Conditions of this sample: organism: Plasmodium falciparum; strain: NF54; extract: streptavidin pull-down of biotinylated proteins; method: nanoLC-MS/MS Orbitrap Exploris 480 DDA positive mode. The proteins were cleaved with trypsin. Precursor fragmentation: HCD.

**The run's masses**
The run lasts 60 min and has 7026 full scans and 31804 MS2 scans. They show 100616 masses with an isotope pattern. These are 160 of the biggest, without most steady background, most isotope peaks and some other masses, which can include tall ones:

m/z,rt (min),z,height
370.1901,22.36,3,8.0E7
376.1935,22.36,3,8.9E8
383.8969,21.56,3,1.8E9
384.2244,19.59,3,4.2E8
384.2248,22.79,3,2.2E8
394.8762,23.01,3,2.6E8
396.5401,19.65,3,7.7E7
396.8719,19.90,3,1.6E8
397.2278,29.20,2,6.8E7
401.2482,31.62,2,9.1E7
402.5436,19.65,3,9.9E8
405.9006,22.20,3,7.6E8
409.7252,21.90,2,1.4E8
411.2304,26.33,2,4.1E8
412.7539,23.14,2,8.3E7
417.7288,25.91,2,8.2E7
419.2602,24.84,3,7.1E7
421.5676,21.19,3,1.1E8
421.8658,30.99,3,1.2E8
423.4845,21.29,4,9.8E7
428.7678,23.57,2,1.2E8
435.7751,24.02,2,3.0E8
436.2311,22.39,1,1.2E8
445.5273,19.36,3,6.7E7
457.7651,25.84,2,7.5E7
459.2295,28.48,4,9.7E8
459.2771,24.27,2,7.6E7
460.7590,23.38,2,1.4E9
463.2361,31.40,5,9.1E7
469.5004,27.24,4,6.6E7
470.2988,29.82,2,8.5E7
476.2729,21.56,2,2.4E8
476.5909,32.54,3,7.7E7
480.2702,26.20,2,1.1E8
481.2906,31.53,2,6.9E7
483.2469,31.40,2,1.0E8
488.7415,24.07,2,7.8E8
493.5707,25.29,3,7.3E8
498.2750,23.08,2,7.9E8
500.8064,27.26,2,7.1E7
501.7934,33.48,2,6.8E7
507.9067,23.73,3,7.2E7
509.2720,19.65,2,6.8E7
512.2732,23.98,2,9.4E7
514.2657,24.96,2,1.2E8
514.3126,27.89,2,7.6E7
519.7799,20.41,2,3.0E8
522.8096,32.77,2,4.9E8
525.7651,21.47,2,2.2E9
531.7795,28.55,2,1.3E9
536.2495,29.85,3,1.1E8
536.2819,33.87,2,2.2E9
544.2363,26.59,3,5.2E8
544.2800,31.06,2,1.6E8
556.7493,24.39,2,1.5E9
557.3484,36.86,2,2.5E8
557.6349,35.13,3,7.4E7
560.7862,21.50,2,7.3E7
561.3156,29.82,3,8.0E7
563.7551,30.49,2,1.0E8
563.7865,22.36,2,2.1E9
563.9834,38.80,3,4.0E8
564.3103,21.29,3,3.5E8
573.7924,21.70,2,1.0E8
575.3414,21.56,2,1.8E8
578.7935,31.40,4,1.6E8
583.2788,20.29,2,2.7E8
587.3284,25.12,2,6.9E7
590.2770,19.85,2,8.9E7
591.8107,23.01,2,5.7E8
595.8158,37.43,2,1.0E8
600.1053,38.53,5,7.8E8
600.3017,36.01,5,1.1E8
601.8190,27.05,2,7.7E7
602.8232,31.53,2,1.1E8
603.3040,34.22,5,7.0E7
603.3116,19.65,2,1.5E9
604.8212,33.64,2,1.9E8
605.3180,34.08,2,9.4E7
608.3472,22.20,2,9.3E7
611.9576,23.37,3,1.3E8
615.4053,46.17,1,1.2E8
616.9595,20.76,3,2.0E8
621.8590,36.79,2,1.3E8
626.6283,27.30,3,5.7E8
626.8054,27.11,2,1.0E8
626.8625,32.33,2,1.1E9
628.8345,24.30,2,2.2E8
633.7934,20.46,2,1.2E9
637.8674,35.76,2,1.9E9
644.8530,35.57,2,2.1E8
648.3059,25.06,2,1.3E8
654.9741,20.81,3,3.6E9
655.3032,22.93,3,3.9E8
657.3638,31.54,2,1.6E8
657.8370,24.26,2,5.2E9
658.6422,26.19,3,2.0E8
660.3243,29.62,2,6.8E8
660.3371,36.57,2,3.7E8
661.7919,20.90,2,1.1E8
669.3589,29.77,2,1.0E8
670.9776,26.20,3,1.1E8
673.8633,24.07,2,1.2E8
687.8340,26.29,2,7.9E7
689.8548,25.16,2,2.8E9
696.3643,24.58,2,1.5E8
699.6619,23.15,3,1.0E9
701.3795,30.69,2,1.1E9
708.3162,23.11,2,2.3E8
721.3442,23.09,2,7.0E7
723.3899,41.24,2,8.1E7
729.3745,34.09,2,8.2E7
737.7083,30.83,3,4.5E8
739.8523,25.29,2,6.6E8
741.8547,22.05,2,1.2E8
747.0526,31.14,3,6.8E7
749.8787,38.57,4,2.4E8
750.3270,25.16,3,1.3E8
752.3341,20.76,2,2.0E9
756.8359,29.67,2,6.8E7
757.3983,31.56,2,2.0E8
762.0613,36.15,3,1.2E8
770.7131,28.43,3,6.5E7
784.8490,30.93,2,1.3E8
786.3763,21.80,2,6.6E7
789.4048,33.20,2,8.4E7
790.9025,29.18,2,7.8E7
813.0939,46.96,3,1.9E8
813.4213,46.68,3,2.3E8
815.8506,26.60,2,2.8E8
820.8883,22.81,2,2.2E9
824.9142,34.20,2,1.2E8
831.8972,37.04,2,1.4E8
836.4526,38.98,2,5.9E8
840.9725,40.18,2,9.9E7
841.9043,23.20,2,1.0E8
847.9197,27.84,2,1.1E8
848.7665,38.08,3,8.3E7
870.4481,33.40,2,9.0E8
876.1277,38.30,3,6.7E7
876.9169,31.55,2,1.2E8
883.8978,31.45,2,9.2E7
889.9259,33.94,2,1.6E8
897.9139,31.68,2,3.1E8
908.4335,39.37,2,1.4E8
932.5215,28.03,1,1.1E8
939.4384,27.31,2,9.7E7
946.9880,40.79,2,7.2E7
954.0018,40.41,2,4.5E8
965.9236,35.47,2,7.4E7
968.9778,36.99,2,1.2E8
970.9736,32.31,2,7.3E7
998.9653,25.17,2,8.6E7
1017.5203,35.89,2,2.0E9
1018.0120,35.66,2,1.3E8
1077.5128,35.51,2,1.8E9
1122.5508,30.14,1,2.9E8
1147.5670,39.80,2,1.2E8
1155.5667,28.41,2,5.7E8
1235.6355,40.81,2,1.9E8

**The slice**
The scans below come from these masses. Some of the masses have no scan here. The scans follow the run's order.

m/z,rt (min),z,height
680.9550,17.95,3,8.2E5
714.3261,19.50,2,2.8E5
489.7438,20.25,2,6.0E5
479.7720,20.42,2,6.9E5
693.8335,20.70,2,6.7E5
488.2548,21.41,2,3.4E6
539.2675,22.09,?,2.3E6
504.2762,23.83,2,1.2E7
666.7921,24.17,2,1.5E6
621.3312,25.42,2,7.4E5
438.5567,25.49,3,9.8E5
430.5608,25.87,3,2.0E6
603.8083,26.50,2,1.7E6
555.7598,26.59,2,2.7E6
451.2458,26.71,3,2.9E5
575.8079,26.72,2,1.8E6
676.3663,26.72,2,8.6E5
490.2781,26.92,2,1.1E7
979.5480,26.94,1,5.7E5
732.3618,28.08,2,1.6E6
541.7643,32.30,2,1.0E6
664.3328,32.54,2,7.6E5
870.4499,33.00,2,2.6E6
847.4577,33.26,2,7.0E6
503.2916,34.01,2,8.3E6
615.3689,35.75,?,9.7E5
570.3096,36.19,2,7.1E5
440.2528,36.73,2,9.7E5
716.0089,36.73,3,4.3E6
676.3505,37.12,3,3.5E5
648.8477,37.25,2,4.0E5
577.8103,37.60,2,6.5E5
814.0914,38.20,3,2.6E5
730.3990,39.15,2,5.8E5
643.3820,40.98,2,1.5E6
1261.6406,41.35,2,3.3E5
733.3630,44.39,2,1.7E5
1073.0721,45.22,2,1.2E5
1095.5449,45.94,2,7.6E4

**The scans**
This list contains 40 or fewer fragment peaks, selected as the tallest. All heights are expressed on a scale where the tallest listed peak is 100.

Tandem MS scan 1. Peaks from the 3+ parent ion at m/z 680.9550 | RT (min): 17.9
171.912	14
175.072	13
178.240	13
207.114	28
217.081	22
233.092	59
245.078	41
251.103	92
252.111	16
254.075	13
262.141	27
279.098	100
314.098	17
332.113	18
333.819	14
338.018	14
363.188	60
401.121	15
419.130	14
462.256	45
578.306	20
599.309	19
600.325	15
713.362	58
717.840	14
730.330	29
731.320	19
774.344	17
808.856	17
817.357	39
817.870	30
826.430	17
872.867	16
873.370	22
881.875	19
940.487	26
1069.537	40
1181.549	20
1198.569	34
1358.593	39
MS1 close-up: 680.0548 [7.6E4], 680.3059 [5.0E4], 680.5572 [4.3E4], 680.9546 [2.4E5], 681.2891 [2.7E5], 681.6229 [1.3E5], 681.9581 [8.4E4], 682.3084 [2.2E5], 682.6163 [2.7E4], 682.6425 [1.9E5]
Potential peptides:
1. YDESSTC(+57.02)EENINHVTDK 99%
Peaks accounted for: 175.072 is int SS | 217.081 is int ES | 245.078 is int DE | 251.103 is a2 | 252.111 is int NH | 262.141 is y2 | 279.098 is b2 | 363.188 is y3 | 462.256 is y4 | 599.309 is y5 | 713.362 is y6 | 730.330 is y12^2 | 808.856 is y14-17^2 | 817.357 is y14^2 | 826.430 is y7 | 872.867 is y15-18^2 | 873.370 is y15-17^2 | 881.875 is y15^2 | 940.487 is y8 | 1069.537 is y9 | 1181.549 is y10-17 | 1198.569 is y10 | 1358.593 is y11

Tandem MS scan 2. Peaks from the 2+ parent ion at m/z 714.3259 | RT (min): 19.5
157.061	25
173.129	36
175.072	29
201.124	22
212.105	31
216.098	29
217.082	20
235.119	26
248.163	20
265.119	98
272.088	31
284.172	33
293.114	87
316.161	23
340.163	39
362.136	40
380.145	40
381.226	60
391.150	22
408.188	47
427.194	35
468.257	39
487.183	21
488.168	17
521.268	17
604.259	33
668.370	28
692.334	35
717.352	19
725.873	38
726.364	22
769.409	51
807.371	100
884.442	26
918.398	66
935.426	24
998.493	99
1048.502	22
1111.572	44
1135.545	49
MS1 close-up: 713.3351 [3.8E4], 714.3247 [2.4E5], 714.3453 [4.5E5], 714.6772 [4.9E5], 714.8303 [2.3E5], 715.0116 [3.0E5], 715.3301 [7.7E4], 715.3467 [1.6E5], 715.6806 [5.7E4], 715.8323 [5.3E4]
Potential peptides:
1. YESLQDGNIC(+57.02)TK 90%
Peaks accounted for: 173.129 is int SL-28 | 201.124 is int SL | 217.082 is int ES | 248.163 is y2 | 265.119 is a2 | 293.114 is b2 | 362.136 is b3-18 | 380.145 is b3 | 408.188 is y3 | 521.268 is y4 | 604.259 is b5-17 | 692.334 is y6 | 807.371 is y7 | 918.398 is y8-17 | 935.426 is y8 | 1048.502 is y9 | 1135.545 is y10
Apparently also in the isolation window: SSDTNVSPNQINDTTVSPHK [z=3] - 175.072 is b2 | 284.172 is y2 | 381.226 is y3 | 468.257 is y4 | 668.370 is y6 | 884.442 is y8 | 998.493 is y9 | 1111.572 is y10

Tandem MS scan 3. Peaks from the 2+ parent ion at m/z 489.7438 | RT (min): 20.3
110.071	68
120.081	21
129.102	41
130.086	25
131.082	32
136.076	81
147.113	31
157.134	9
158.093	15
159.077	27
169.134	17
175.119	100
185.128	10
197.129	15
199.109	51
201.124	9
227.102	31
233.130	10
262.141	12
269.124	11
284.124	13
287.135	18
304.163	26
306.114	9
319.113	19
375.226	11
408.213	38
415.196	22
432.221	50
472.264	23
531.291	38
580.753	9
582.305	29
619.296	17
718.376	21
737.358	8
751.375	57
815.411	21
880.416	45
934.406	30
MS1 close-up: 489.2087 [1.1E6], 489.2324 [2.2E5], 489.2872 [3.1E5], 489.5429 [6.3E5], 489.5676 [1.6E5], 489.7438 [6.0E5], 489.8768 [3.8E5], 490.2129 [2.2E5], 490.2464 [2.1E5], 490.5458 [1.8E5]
Potential peptides:
1. YPVEDIDK 99%
Peaks accounted for: 129.102 is y1-18 | 130.086 is y1-17 | 136.076 is Y immonium | 147.113 is y1 | 233.130 is a2 | 262.141 is y2 | 375.226 is y3 | 408.213 is y7^2 | 619.296 is y5 | 815.411 is y7

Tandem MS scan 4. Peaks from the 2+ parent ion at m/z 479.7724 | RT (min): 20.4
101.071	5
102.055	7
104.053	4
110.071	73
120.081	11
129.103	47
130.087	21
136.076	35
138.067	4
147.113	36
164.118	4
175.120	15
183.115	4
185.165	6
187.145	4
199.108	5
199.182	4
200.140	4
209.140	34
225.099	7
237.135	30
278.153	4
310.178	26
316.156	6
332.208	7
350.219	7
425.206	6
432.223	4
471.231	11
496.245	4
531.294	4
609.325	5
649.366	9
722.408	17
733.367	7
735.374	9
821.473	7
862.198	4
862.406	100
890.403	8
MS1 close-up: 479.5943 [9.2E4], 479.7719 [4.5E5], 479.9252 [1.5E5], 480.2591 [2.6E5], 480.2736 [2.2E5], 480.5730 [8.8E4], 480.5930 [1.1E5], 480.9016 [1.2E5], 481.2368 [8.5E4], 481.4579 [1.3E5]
Potential peptides:
1. HVILADYK 99%
Peaks accounted for: 110.071 is H immonium | 129.103 is y1-18 | 130.087 is y1-17 | 136.076 is Y immonium | 147.113 is y1 | 209.140 is a2 | 237.135 is b2 | 310.178 is y2 | 332.208 is b3-18 | 350.219 is b3 | 425.206 is y3 | 496.245 is y4 | 609.325 is y5 | 649.366 is b6 | 722.408 is y6 | 821.473 is y7

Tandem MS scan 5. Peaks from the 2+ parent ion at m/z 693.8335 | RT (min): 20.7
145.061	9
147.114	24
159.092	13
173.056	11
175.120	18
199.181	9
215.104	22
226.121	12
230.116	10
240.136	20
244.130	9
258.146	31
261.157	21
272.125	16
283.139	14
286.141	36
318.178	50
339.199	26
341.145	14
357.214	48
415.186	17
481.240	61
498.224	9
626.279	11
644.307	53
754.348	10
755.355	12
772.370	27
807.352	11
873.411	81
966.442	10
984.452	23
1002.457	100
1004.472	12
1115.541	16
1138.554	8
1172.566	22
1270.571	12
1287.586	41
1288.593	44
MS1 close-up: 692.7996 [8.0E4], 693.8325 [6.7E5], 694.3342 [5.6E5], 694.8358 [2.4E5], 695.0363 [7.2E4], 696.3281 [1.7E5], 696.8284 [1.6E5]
Potential peptides:
1. VN(+0.98)GIETQYYGNK 99%
Peaks accounted for: 145.061 is int N(+0.98)G-28 | 147.114 is y1 | 173.056 is int N(+0.98)G | 215.104 is b2 | 230.116 is int TQ | 244.130 is a3 | 261.157 is y2 | 272.125 is b3 | 286.141 is int N(+0.98)GI | 318.178 is y3 | 415.186 is int N(+0.98)GIE | 481.240 is y4 | 644.307 is y5 | 772.370 is y6 | 873.411 is y7 | 984.452 is y8-18 | 1002.457 is y8 | 1115.541 is y9 | 1172.566 is y10 | 1270.571 is y11-17 | 1287.586 is y11 | 1288.593 is y11 M+1

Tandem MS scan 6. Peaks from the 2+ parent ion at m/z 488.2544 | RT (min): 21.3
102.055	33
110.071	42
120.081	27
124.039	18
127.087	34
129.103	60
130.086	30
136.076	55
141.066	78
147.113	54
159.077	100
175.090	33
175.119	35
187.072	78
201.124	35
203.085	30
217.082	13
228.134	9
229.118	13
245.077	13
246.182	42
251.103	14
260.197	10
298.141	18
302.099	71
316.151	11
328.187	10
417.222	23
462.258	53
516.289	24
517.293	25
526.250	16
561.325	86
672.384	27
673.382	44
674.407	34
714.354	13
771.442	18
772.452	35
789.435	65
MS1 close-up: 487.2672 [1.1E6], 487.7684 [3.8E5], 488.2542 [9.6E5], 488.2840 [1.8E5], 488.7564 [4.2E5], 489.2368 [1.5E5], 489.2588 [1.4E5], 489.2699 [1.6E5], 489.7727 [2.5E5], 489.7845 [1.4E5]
Potential peptides:
1. GEDIVSEVK 99%
Peaks accounted for: 102.055 is E immonium | 129.103 is y1-18 | 130.086 is y1-17 | 147.113 is y1 | 159.077 is a2 | 187.072 is b2 | 201.124 is int DI-28 | 217.082 is int SE | 229.118 is int DI | 245.077 is int ED | 246.182 is y2 | 298.141 is int VSE-18 | 302.099 is b3 | 316.151 is int VSE | 328.187 is int DIV | 462.258 is y4 | 561.325 is y5 | 674.407 is y6 | 789.435 is y7

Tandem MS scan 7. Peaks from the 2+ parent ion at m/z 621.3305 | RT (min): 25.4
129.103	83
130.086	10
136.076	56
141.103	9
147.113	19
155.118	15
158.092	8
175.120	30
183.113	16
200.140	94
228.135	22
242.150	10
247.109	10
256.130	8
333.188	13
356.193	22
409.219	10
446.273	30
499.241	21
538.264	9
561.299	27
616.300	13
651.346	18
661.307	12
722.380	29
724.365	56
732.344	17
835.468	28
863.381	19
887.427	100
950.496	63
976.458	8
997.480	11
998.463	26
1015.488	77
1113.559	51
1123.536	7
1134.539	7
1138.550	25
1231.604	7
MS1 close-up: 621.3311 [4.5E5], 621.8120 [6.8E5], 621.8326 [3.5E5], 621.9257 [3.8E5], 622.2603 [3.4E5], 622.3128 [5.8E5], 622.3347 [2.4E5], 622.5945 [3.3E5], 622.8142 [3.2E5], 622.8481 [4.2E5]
Potential peptides:
1. KYDLAIEAYR 99%
Peaks accounted for: 136.076 is Y immonium | 158.092 is y1-17 | 175.120 is y1 | 409.219 is y3 | 538.264 is y4 | 651.346 is y5 | 722.380 is y6 | 835.468 is y7 | 950.496 is y8 | 1113.559 is y9
Apparently also in the isolation window: NLQYYDLSAR [z=2] - 228.135 is b2 | 333.188 is y3 | 356.193 is b3 | 446.273 is y4 | 561.299 is y5 | 724.365 is y6 | 887.427 is y7 | 1015.488 is y8

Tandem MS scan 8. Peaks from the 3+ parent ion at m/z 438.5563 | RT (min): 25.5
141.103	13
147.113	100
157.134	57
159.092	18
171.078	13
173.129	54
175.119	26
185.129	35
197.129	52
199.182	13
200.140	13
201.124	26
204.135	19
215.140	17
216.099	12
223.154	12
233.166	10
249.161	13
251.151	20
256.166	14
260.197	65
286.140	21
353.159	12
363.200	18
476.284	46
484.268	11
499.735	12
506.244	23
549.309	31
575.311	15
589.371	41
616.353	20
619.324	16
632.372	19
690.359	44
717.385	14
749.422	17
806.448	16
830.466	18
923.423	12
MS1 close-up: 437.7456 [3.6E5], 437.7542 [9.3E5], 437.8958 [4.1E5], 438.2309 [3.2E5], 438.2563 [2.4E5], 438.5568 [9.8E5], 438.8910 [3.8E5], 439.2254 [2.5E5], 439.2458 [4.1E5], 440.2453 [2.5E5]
Potential peptides:
1. MNTHLNLDDIK 99%
Peaks accounted for: 147.113 is y1 | 260.197 is y2 | 353.159 is int NTH | 484.268 is y8^2 | 717.385 is y6 | 830.466 is y7

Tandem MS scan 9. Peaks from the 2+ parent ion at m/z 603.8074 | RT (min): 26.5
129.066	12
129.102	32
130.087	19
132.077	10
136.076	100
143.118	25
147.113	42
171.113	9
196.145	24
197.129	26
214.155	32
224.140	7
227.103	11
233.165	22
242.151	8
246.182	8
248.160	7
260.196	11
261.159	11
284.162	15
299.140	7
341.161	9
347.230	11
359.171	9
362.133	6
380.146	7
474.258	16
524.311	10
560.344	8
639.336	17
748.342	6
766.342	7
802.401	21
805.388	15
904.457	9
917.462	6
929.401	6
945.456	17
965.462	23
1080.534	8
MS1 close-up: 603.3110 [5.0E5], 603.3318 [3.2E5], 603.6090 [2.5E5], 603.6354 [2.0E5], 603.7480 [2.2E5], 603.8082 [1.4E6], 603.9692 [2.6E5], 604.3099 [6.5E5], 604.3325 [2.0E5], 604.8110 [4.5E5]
Potential peptides:
1. QIYYDTYIK 99%
Peaks accounted for: 129.102 is y1-18 | 130.087 is y1-17 | 136.076 is Y immonium | 147.113 is y1 | 214.155 is a2 | 224.140 is b2-18 | 242.151 is b2 | 260.196 is y2 | 362.133 is int YDT-18 | 380.146 is int YDT | 524.311 is y4 | 639.336 is y5 | 766.342 is b6-18 | 802.401 is y6 | 929.401 is b7-18 | 965.462 is y7

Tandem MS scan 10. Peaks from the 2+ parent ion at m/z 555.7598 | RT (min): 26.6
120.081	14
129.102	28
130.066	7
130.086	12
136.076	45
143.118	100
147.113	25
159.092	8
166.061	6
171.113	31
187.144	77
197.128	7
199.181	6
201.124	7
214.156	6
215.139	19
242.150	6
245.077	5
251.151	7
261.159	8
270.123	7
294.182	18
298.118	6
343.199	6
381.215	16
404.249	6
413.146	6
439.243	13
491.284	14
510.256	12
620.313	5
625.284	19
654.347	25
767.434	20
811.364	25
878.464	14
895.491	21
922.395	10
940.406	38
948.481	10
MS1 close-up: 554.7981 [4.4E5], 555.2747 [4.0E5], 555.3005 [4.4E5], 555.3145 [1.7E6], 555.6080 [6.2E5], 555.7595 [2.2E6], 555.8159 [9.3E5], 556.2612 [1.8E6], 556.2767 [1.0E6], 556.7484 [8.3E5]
Potential peptides:
1. AVEWDESFK 99%
Peaks accounted for: 120.081 is F immonium | 129.102 is y1-18 | 130.086 is y1-17 | 143.118 is a2 | 147.113 is y1 | 159.092 is W immonium | 171.113 is b2 | 245.077 is int DE | 294.182 is y2 | 381.215 is y3 | 510.256 is y4 | 625.284 is y5 | 811.364 is y6 | 922.395 is y7-18 | 940.406 is y7
Apparently also in the isolation window: TLQIYSGSLK [z=2] - 215.139 is b2 | 343.199 is b3 | 404.249 is y4 | 491.284 is y5 | 654.347 is y6 | 767.434 is y7 | 895.491 is y8

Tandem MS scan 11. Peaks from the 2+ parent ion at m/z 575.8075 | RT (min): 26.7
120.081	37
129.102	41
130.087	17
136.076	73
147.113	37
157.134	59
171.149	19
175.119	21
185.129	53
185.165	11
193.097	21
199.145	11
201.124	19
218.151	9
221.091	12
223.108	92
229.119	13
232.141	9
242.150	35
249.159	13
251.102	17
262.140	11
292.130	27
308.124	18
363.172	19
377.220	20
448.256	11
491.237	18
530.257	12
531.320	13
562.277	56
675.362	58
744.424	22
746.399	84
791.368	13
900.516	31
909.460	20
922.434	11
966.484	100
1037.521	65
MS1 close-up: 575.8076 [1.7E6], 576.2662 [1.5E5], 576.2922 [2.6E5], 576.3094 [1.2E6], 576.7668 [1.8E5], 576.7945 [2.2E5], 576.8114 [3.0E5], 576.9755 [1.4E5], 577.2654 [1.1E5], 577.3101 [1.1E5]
Potential peptides:
1. SYGVNVAEIAK 90%
Peaks accounted for: 129.102 is y1-18 | 130.087 is y1-17 | 136.076 is Y immonium | 147.113 is y1 | 201.124 is y2-17 | 218.151 is y2 | 223.108 is a2 | 251.102 is b2 | 308.124 is b3 | 531.320 is y5 | 744.424 is y7 | 900.516 is y9

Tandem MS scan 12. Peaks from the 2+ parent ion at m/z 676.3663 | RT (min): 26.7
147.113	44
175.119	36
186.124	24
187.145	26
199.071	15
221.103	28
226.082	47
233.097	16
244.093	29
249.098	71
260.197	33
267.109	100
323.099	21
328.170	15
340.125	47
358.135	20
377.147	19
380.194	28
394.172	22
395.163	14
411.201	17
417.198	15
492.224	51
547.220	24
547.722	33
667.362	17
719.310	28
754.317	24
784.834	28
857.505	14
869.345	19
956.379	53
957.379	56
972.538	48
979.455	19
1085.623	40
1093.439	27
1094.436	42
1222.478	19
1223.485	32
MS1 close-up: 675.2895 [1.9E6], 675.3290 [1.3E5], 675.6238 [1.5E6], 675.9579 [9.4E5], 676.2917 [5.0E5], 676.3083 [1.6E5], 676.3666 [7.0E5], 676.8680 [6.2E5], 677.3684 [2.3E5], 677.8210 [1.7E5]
Potential peptides:
1. EHLN(+0.98)NQLEILK 90%
2. EHLNN(+0.98)QLEILK 5%
The doubt is over which residue is modified.
Peaks accounted for (first sequence): 147.113 is y1 | 249.098 is b2-18 | 260.197 is y2 | 267.109 is b2 | 358.135 is int N(+0.98)NQ | 380.194 is b3 | 417.198 is b7-17^2 | 667.362 is precursor-18^2 | 719.310 is b6-18 | 857.505 is y7 | 972.538 is y8 | 979.455 is b8 | 1085.623 is y9

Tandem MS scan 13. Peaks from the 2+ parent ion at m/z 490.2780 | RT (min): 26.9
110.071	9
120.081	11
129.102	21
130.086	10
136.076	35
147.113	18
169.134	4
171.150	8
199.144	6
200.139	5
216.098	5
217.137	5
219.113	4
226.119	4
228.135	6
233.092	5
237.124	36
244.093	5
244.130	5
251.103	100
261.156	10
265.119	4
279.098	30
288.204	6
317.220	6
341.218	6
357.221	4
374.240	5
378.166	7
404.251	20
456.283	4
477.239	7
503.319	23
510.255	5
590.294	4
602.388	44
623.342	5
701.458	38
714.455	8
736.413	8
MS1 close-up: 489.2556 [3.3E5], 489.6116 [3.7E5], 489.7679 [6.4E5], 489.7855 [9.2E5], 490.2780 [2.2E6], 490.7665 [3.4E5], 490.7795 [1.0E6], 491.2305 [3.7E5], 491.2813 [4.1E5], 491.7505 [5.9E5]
Potential peptides:
1. DYVVVSGLK 99%
Peaks accounted for: 129.102 is y1-18 | 130.086 is y1-17 | 136.076 is Y immonium | 147.113 is y1 | 171.150 is int VV-28 | 199.144 is int VV | 226.119 is int VSG-18 | 244.130 is int VSG | 251.103 is a2 | 279.098 is b2 | 317.220 is y3 | 378.166 is b3 | 404.251 is y4 | 477.239 is b4 | 503.319 is y5 | 602.388 is y6 | 701.458 is y7

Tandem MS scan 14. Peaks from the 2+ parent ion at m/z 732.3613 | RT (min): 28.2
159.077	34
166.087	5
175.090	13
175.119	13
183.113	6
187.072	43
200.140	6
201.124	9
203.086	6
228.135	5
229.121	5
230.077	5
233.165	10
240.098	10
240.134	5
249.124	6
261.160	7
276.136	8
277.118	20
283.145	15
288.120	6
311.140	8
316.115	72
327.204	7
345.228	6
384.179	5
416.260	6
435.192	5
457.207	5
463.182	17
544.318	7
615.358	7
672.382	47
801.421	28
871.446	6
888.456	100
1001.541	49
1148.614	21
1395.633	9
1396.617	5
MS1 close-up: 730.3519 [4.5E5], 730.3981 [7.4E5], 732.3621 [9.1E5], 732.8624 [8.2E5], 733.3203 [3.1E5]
Potential peptides:
1. DAEFLSEGAQAGLR 99%
Peaks accounted for: 159.077 is a2 | 175.119 is y1 | 183.113 is int LS-18 | 187.072 is b2 | 201.124 is int LS | 233.165 is int FL-28 | 249.124 is int EF-28 | 261.160 is int FL | 277.118 is int EF | 288.120 is a3 | 316.115 is b3 | 345.228 is y3 | 416.260 is y4 | 435.192 is a4 | 463.182 is b4 | 544.318 is y5 | 615.358 is y6 | 672.382 is y7 | 801.421 is y8 | 888.456 is y9 | 1001.541 is y10 | 1148.614 is y11

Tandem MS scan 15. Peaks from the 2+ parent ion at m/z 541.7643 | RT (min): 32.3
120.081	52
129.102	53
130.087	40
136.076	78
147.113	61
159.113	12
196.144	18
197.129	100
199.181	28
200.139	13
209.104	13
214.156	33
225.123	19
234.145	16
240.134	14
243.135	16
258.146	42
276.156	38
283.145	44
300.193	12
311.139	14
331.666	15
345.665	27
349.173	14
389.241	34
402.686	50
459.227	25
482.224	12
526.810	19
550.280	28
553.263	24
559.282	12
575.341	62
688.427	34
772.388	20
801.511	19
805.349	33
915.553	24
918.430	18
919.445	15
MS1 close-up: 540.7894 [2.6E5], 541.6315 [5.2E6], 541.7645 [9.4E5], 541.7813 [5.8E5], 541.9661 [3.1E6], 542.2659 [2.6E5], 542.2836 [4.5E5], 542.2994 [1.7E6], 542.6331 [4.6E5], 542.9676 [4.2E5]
Potential peptides:
1. YFFYIDSK 99%
Peaks accounted for: 120.081 is F immonium | 129.102 is y1-18 | 130.087 is y1-17 | 136.076 is Y immonium | 147.113 is y1 | 234.145 is y2 | 283.145 is a2 | 311.139 is b2 | 349.173 is y3 | 772.388 is y6
Apparently also in the isolation window: QLEEAHNLISVLEK [z=3] - 276.156 is y2 | 389.241 is y3 | 575.341 is y5 | 688.427 is y6 | 801.511 is y7 | 915.553 is y8

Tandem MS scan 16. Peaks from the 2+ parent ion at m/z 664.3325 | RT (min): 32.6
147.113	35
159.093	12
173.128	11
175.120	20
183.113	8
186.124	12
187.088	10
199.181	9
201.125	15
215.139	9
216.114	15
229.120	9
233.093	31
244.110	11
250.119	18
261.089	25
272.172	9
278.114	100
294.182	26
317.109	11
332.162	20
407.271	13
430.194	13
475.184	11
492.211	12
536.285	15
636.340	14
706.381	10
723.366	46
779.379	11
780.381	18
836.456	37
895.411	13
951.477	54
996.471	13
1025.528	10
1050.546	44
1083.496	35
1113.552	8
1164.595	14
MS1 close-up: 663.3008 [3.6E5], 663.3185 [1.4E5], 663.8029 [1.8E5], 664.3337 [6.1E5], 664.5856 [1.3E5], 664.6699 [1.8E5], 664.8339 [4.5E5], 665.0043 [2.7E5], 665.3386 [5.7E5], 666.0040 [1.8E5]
Potential peptides:
1. YNVDISNDLFK 99%
Peaks accounted for: 147.113 is y1 | 173.128 is int IS-28 | 183.113 is int IS-18 | 201.125 is int IS | 229.120 is int DI | 250.119 is a2 | 261.089 is b2-17 | 278.114 is b2 | 294.182 is y2 | 317.109 is int SND | 407.271 is y3 | 430.194 is int DISN | 475.184 is b4-17 | 492.211 is b4 | 636.340 is y5 | 723.366 is y6 | 836.456 is y7 | 951.477 is y8 | 1050.546 is y9 | 1164.595 is y10

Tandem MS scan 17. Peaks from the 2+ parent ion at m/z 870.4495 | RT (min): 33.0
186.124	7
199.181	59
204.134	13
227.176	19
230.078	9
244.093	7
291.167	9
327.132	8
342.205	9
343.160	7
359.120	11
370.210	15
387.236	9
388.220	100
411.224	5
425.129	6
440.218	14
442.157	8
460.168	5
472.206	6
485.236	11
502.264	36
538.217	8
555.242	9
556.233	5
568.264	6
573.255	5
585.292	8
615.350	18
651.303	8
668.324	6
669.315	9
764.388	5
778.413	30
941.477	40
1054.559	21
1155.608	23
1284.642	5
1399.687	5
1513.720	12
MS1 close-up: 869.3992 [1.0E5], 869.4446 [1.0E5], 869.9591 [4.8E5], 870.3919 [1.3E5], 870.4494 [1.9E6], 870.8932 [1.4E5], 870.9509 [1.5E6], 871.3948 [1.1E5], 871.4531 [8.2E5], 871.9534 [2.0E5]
Potential peptides:
1. LLDNETLYYLNPSGK 99%
Peaks accounted for: 186.124 is y2-18 | 199.181 is a2 | 204.134 is y2 | 227.176 is b2 | 230.078 is int DN | 244.093 is int NE | 291.167 is y3 | 342.205 is b3 | 343.160 is int LDN | 359.120 is int DNE | 370.210 is y4-18 | 388.220 is y4 | 440.218 is int LYY | 460.168 is int DNET | 472.206 is int LDNE | 485.236 is y5-17 | 502.264 is y5 | 568.264 is b5-17 | 585.292 is b5 | 615.350 is y6 | 668.324 is b6-18 | 669.315 is b6-17 | 778.413 is y7 | 941.477 is y8 | 1054.559 is y9 | 1155.608 is y10 | 1284.642 is y11 | 1513.720 is y13

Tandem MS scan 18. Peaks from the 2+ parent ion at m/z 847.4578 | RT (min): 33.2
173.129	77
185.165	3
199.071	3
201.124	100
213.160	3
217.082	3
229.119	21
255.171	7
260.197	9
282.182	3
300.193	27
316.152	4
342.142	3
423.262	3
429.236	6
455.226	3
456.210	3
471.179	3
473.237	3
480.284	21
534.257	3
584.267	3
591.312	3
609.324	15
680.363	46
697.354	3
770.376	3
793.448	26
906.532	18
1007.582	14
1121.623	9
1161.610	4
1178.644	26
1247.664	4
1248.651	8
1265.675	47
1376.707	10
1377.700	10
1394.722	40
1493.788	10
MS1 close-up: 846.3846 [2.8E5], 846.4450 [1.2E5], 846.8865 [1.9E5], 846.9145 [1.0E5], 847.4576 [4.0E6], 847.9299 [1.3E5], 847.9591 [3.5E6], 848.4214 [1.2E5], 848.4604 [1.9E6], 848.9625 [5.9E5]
Potential peptides:
1. SLVESGNTLIAEGYLK 99%
Peaks accounted for: 173.129 is a2 | 185.165 is int LV-28 | 199.071 is int ES-18 | 201.124 is b2 | 213.160 is int LV | 217.082 is int ES | 229.119 is int VE | 260.197 is y2 | 282.182 is b3-18 | 300.193 is b3 | 316.152 is int VES | 423.262 is y3 | 429.236 is b4 | 480.284 is y4 | 591.312 is y5-18 | 609.324 is y5 | 680.363 is y6 | 770.376 is b8-18 | 793.448 is y7 | 906.532 is y8 | 1007.582 is y9 | 1121.623 is y10 | 1161.610 is y11-17 | 1178.644 is y11 | 1247.664 is y12-18 | 1248.651 is y12-17 | 1265.675 is y12 | 1376.707 is y13-18 | 1377.700 is y13-17 | 1394.722 is y13 | 1493.788 is y14

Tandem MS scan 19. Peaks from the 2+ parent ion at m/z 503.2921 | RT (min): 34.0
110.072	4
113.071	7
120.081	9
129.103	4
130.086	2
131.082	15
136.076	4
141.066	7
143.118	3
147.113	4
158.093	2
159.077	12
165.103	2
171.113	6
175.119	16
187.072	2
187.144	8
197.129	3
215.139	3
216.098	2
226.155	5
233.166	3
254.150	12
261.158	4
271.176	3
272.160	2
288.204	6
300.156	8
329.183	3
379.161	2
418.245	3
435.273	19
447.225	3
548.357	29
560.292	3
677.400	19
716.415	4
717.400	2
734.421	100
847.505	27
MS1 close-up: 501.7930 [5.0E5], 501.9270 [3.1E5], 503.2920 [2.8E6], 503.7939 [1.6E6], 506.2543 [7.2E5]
Potential peptides:
1. GTLGEIFLR 99%
Peaks accounted for: 120.081 is F immonium | 131.082 is a2 | 141.066 is b2-18 | 143.118 is int LG-28 | 158.093 is y1-17 | 159.077 is b2 | 171.113 is int LG | 175.119 is y1 | 187.072 is int GE | 187.144 is int TL-28 | 197.129 is int TL-18 | 215.139 is int TL | 233.166 is int IF-28 | 254.150 is b3-18 | 261.158 is int IF | 271.176 is y2-17 | 272.160 is b3 | 288.204 is y2 | 300.156 is int LGE | 329.183 is b4 | 418.245 is y3-17 | 435.273 is y3 | 447.225 is int GEIF | 548.357 is y4 | 677.400 is y5 | 716.415 is y6-18 | 717.400 is y6-17 | 734.421 is y6 | 847.505 is y7

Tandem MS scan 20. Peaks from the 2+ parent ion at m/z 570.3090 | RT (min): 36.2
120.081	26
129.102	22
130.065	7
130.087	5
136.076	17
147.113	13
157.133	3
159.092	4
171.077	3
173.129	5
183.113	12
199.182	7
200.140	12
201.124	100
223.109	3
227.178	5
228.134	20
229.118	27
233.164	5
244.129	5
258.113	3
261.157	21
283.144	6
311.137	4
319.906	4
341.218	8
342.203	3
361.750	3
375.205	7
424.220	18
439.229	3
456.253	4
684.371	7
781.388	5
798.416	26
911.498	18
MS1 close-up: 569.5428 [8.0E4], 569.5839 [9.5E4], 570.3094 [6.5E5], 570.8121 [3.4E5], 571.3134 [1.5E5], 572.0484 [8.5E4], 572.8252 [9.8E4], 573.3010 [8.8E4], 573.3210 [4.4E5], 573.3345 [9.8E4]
Potential peptides:
1. DIINIFYNK 99%
Peaks accounted for: 120.081 is F immonium | 129.102 is y1-18 | 130.087 is y1-17 | 136.076 is Y immonium | 147.113 is y1 | 199.182 is int II-28 | 200.140 is int IN-28 | 201.124 is a2 | 227.178 is int II | 228.134 is int IN | 229.118 is b2 | 244.129 is y2-17 | 261.157 is y2 | 283.144 is int FY-28 | 311.137 is int FY | 341.218 is int IIN | 342.203 is b3 | 375.205 is int NIF | 424.220 is y3 | 684.371 is y5 | 781.388 is y6-17 | 798.416 is y6 | 911.498 is y7

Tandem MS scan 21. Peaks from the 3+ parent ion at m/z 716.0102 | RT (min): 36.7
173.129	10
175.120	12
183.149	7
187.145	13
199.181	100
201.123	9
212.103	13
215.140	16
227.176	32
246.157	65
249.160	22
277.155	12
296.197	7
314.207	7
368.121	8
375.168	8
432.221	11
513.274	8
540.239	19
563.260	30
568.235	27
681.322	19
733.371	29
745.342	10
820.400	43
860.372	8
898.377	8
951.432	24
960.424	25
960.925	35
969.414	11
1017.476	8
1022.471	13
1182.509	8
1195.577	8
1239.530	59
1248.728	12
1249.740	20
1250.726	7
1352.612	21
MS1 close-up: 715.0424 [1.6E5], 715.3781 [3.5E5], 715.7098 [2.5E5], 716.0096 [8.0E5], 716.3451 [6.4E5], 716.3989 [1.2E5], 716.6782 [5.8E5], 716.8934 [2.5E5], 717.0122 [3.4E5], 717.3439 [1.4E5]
Potential peptides:
1. LLSIDDHIGC(+57.02)AMSGLMADAR 99%
Peaks accounted for: 173.129 is int LS-28 | 175.120 is y1 | 199.181 is a2 | 201.123 is int LS | 227.176 is b2 | 246.157 is y2 | 296.197 is b3-18 | 314.207 is b3 | 368.121 is int DDH | 432.221 is y4 | 563.260 is y5 | 733.371 is y7 | 745.342 is y14^2 | 820.400 is y8 | 860.372 is y16^2 | 951.432 is y9 | 960.424 is y18^2 | 960.925 is y18^2 M+1 | 1022.471 is y10 | 1182.509 is y11 | 1195.577 is b11 | 1239.530 is y12 | 1352.612 is y13

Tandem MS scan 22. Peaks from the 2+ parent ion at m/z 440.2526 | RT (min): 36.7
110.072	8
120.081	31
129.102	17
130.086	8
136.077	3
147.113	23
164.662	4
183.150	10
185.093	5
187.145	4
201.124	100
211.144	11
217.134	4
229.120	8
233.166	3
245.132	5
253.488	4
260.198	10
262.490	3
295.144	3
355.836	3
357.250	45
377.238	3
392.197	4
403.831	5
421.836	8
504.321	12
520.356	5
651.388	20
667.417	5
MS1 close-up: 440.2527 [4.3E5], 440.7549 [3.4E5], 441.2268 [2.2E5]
Potential peptides:
1. DIFFPIK 99%
Peaks accounted for: 120.081 is F immonium | 129.102 is y1-18 | 130.086 is y1-17 | 147.113 is y1 | 183.150 is int PI-28 | 201.124 is a2 | 211.144 is int PI | 217.134 is int FP-28 | 229.120 is b2 | 245.132 is int FP | 260.198 is y2 | 295.144 is int FF | 357.250 is y3 | 392.197 is int FFP | 504.321 is y4 | 651.388 is y5

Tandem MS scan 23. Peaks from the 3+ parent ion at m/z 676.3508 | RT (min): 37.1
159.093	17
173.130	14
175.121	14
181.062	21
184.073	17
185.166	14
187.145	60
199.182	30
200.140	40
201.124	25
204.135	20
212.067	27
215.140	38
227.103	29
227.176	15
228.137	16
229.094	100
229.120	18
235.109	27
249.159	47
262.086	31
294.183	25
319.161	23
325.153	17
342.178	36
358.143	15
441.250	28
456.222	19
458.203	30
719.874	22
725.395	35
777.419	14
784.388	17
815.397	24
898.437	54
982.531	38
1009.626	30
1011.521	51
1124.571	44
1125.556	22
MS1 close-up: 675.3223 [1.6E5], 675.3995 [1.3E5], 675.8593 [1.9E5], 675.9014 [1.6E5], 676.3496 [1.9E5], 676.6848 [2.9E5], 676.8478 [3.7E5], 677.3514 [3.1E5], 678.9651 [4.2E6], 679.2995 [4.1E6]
Potential peptides:
1. NM(+15.99)TIIPEMVGSIVAVHN(+0.98)GK 80%
Peaks accounted for: 204.135 is y2 | 262.086 is b2 | 319.161 is y3 | 358.143 is int PEM | 456.222 is y4 | 458.203 is b4-18 | 719.874 is y14^2 | 725.395 is y7 | 815.397 is b7 | 982.531 is y10 | 1125.556 is b11-64

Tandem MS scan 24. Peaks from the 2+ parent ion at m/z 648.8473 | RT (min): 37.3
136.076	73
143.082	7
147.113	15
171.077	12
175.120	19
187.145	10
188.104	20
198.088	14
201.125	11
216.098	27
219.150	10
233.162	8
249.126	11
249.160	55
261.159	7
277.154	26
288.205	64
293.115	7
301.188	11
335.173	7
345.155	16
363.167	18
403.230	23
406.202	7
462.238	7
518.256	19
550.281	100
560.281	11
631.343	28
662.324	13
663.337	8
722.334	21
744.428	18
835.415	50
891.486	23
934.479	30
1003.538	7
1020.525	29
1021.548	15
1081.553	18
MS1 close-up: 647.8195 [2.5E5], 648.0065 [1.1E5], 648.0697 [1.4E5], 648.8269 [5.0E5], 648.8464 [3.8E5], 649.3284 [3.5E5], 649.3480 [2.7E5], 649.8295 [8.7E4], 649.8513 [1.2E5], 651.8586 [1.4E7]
Potential peptides:
1. LYEFILN(+0.98)DIR 99%
Peaks accounted for: 136.076 is Y immonium | 175.120 is y1 | 249.160 is a2 | 261.159 is int FI | 277.154 is b2 | 288.205 is y2 | 293.115 is int YE | 403.230 is y3 | 406.202 is b3 | 518.256 is y4 | 631.343 is y5 | 744.428 is y6 | 891.486 is y7 | 1020.525 is y8

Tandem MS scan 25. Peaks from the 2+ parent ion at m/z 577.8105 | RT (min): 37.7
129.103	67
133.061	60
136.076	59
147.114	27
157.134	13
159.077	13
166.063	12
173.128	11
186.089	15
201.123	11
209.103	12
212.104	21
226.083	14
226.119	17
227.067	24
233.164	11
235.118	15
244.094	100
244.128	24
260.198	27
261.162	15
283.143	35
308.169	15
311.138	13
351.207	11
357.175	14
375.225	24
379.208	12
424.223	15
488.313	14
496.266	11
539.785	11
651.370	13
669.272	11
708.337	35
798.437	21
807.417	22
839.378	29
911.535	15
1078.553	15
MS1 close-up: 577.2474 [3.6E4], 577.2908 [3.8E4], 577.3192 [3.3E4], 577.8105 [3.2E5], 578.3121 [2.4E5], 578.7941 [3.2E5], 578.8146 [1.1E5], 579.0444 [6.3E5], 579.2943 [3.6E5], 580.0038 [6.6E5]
Potential peptides:
1. DQLFYLDKL 99%
Peaks accounted for: 136.076 is Y immonium | 226.083 is b2-18 | 227.067 is b2-17 | 244.094 is b2 | 260.198 is y2 | 357.175 is b3 | 375.225 is y3 | 424.223 is int LFY | 488.313 is y4 | 651.370 is y5 | 798.437 is y6 | 911.535 is y7

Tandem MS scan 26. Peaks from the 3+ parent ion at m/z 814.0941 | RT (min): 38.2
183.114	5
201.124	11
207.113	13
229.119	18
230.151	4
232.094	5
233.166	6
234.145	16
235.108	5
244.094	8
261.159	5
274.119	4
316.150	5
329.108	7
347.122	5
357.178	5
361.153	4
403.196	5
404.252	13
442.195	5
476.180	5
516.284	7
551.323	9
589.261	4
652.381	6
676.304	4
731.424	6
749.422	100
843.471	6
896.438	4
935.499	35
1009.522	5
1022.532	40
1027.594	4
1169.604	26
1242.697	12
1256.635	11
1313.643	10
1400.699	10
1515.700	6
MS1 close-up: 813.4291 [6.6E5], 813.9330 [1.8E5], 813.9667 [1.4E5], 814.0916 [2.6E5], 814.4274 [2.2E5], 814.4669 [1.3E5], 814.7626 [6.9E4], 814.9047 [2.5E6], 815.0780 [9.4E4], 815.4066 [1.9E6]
Potential peptides:
1. AYDDLIDYTKPGDTVELTGILK 55%
Peaks accounted for: 207.113 is a2 | 235.108 is b2 | 1242.697 is y12

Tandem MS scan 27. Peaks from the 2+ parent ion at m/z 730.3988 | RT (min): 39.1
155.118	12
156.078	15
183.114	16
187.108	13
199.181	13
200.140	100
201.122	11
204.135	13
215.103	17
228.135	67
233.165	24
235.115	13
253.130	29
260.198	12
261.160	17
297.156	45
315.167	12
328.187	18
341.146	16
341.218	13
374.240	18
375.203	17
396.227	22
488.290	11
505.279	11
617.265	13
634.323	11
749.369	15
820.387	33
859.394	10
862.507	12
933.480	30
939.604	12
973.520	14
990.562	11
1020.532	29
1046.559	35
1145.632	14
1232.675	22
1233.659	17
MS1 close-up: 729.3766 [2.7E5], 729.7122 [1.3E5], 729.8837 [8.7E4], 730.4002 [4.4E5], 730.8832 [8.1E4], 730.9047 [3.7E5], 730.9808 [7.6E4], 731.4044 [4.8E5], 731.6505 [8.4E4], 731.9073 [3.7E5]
Potential peptides:
1. NLSVLLADEMGLGK 99%
Peaks accounted for: 183.114 is int LS-18 | 187.108 is y2-17 | 200.140 is a2 | 201.122 is int LS | 204.135 is y2 | 228.135 is b2 | 297.156 is b3-18 | 315.167 is b3 | 374.240 is y4 | 396.227 is b4-18 | 505.279 is y5 | 634.323 is y6 | 820.387 is y8 | 933.480 is y9 | 1046.559 is y10 | 1145.632 is y11

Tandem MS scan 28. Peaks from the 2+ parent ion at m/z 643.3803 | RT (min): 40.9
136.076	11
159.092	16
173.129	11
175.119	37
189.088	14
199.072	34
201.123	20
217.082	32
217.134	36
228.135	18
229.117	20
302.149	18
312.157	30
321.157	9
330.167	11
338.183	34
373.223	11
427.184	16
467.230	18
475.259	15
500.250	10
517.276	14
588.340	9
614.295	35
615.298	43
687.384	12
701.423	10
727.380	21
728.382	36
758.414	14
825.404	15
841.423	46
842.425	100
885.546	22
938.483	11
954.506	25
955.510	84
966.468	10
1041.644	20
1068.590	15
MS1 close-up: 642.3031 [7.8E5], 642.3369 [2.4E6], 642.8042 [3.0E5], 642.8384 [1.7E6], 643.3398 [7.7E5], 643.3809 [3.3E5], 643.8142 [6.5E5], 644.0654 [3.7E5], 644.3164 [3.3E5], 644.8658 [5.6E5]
Potential peptides:
1. PFGVALLIGGVDK 75%
2. PFGGLIRDVRR 5%
More than one sequence is compatible with the scan.
Peaks accounted for (first sequence): 217.134 is a2 | 302.149 is b3 | 475.259 is y5 | 588.340 is y6 | 701.423 is y7 | 885.546 is y9 | 1041.644 is y11

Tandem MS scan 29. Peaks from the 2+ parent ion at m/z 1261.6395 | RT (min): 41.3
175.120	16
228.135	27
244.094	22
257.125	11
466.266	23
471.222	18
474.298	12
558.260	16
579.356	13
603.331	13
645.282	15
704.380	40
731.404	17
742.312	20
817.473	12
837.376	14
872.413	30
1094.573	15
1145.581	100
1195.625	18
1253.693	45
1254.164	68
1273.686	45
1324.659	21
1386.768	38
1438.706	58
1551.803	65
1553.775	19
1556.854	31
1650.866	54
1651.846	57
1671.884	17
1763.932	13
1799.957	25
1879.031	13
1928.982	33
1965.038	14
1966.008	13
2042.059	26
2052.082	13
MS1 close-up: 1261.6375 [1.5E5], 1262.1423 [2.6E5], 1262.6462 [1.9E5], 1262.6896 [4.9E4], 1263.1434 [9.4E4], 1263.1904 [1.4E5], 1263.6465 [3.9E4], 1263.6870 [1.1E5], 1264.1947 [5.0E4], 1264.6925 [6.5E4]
Potential peptides:
1. NLNESSNIVINETNYITEDVLK 99%
Peaks accounted for: 228.135 is b2 | 244.094 is int NE | 471.222 is b4 | 474.298 is y4 | 558.260 is b5 | 603.331 is y5 | 645.282 is b6 | 704.380 is y6 | 742.312 is b7-17 | 817.473 is y7 | 872.413 is b8 | 1094.573 is y9 | 1195.625 is y10 | 1324.659 is y11 | 1438.706 is y12 | 1551.803 is y13 | 1650.866 is y14 | 1763.932 is y15 | 1965.038 is y17 | 2052.082 is y18

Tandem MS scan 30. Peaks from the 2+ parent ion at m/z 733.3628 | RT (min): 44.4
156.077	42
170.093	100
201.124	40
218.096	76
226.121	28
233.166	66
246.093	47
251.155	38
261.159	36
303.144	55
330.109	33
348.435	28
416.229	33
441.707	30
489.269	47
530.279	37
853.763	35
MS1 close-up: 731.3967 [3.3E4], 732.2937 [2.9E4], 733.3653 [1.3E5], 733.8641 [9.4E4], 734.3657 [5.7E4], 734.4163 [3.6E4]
Potential peptides:
1. NMTSLEFLNIFH 90%
Peaks accounted for: 156.077 is y1 | 201.124 is int SL | 218.096 is a2 | 233.166 is int FL-28 | 246.093 is b2 | 261.159 is int FL | 303.144 is y2 | 330.109 is b3-17 | 416.229 is y3 | 530.279 is y4

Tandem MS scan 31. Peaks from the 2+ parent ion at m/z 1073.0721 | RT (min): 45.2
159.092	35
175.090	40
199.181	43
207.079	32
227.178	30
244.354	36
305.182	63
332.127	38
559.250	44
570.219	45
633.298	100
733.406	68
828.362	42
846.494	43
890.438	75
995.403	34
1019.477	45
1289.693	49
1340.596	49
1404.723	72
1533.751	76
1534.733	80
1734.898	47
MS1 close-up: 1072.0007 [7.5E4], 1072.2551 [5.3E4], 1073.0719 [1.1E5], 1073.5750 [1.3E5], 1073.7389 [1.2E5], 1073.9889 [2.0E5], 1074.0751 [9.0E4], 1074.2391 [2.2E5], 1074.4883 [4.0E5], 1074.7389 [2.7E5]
Potential peptides:
1. LLNASIEDSENLLSELVSAK 90%
Peaks accounted for: 199.181 is a2 | 227.178 is b2 | 305.182 is y3 | 733.406 is y7 | 846.494 is y8 | 1289.693 is y12 | 1404.723 is y13 | 1533.751 is y14

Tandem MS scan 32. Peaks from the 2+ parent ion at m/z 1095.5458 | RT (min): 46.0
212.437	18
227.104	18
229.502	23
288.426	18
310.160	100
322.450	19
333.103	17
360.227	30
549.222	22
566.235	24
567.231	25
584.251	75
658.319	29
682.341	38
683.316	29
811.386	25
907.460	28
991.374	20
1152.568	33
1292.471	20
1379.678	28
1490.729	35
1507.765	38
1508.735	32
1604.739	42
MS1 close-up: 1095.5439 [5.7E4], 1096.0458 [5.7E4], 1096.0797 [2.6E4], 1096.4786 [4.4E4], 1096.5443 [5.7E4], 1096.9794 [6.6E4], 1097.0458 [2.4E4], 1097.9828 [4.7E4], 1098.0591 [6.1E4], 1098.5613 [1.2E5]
Potential peptides:
1. NDK(+226.08)VQNLEDIISDVSFK 35%
Peaks accounted for: 566.235 is b3-18 | 567.231 is b3-17 | 584.251 is b3 | 682.341 is y6 | 683.316 is b4 | 811.386 is b5 | 1152.568 is y10 | 1379.678 is y12 | 1490.729 is b11-18 | 1507.765 is y13 | 1508.735 is b11

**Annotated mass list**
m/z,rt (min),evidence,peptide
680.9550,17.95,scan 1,YDESSTC(+57.02)EENINHVTDK
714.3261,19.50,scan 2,YESLQDGNIC(+57.02)TK
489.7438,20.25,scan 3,YPVEDIDK
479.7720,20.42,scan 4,HVILADYK
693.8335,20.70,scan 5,VN(+0.98)GIETQYYGNK
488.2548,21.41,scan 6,GEDIVSEVK
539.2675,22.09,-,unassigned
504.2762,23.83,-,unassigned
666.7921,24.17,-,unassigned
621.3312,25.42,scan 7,KYDLAIEAYR
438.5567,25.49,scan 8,MNTHLNLDDIK
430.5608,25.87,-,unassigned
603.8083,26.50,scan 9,QIYYDTYIK
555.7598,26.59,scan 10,AVEWDESFK
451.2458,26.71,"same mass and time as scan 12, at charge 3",EHLN(+0.98)NQLEILK (site uncertain)
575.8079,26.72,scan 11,SYGVNVAEIAK
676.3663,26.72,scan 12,EHLN(+0.98)NQLEILK (site uncertain)
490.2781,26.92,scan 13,DYVVVSGLK
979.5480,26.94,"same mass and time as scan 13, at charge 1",DYVVVSGLK
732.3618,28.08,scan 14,DAEFLSEGAQAGLR
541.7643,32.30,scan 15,YFFYIDSK
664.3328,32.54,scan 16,YNVDISNDLFK
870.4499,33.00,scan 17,LLDNETLYYLNPSGK
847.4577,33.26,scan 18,SLVESGNTLIAEGYLK
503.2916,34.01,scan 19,GTLGEIFLR
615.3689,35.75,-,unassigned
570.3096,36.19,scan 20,DIINIFYNK
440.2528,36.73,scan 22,DIFFPIK
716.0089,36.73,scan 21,LLSIDDHIGC(+57.02)AMSGLMADAR
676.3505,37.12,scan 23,NM(+15.99)TIIPEMVGSIVAVHN(+0.98)GK (uncertain)
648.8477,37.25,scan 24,LYEFILN(+0.98)DIR
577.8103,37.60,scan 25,DQLFYLDKL
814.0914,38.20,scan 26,AYDDLIDYTKPGDTVELTGILK (uncertain)
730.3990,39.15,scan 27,NLSVLLADEMGLGK
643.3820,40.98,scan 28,PFGVALLIGGVDK (uncertain)
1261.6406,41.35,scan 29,NLNESSNIVINETNYITEDVLK
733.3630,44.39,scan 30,NMTSLEFLNIFH
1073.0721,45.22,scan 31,LLNASIEDSENLLSELVSAK
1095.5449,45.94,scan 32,NDK(+226.08)VQNLEDIISDVSFK (only a guess)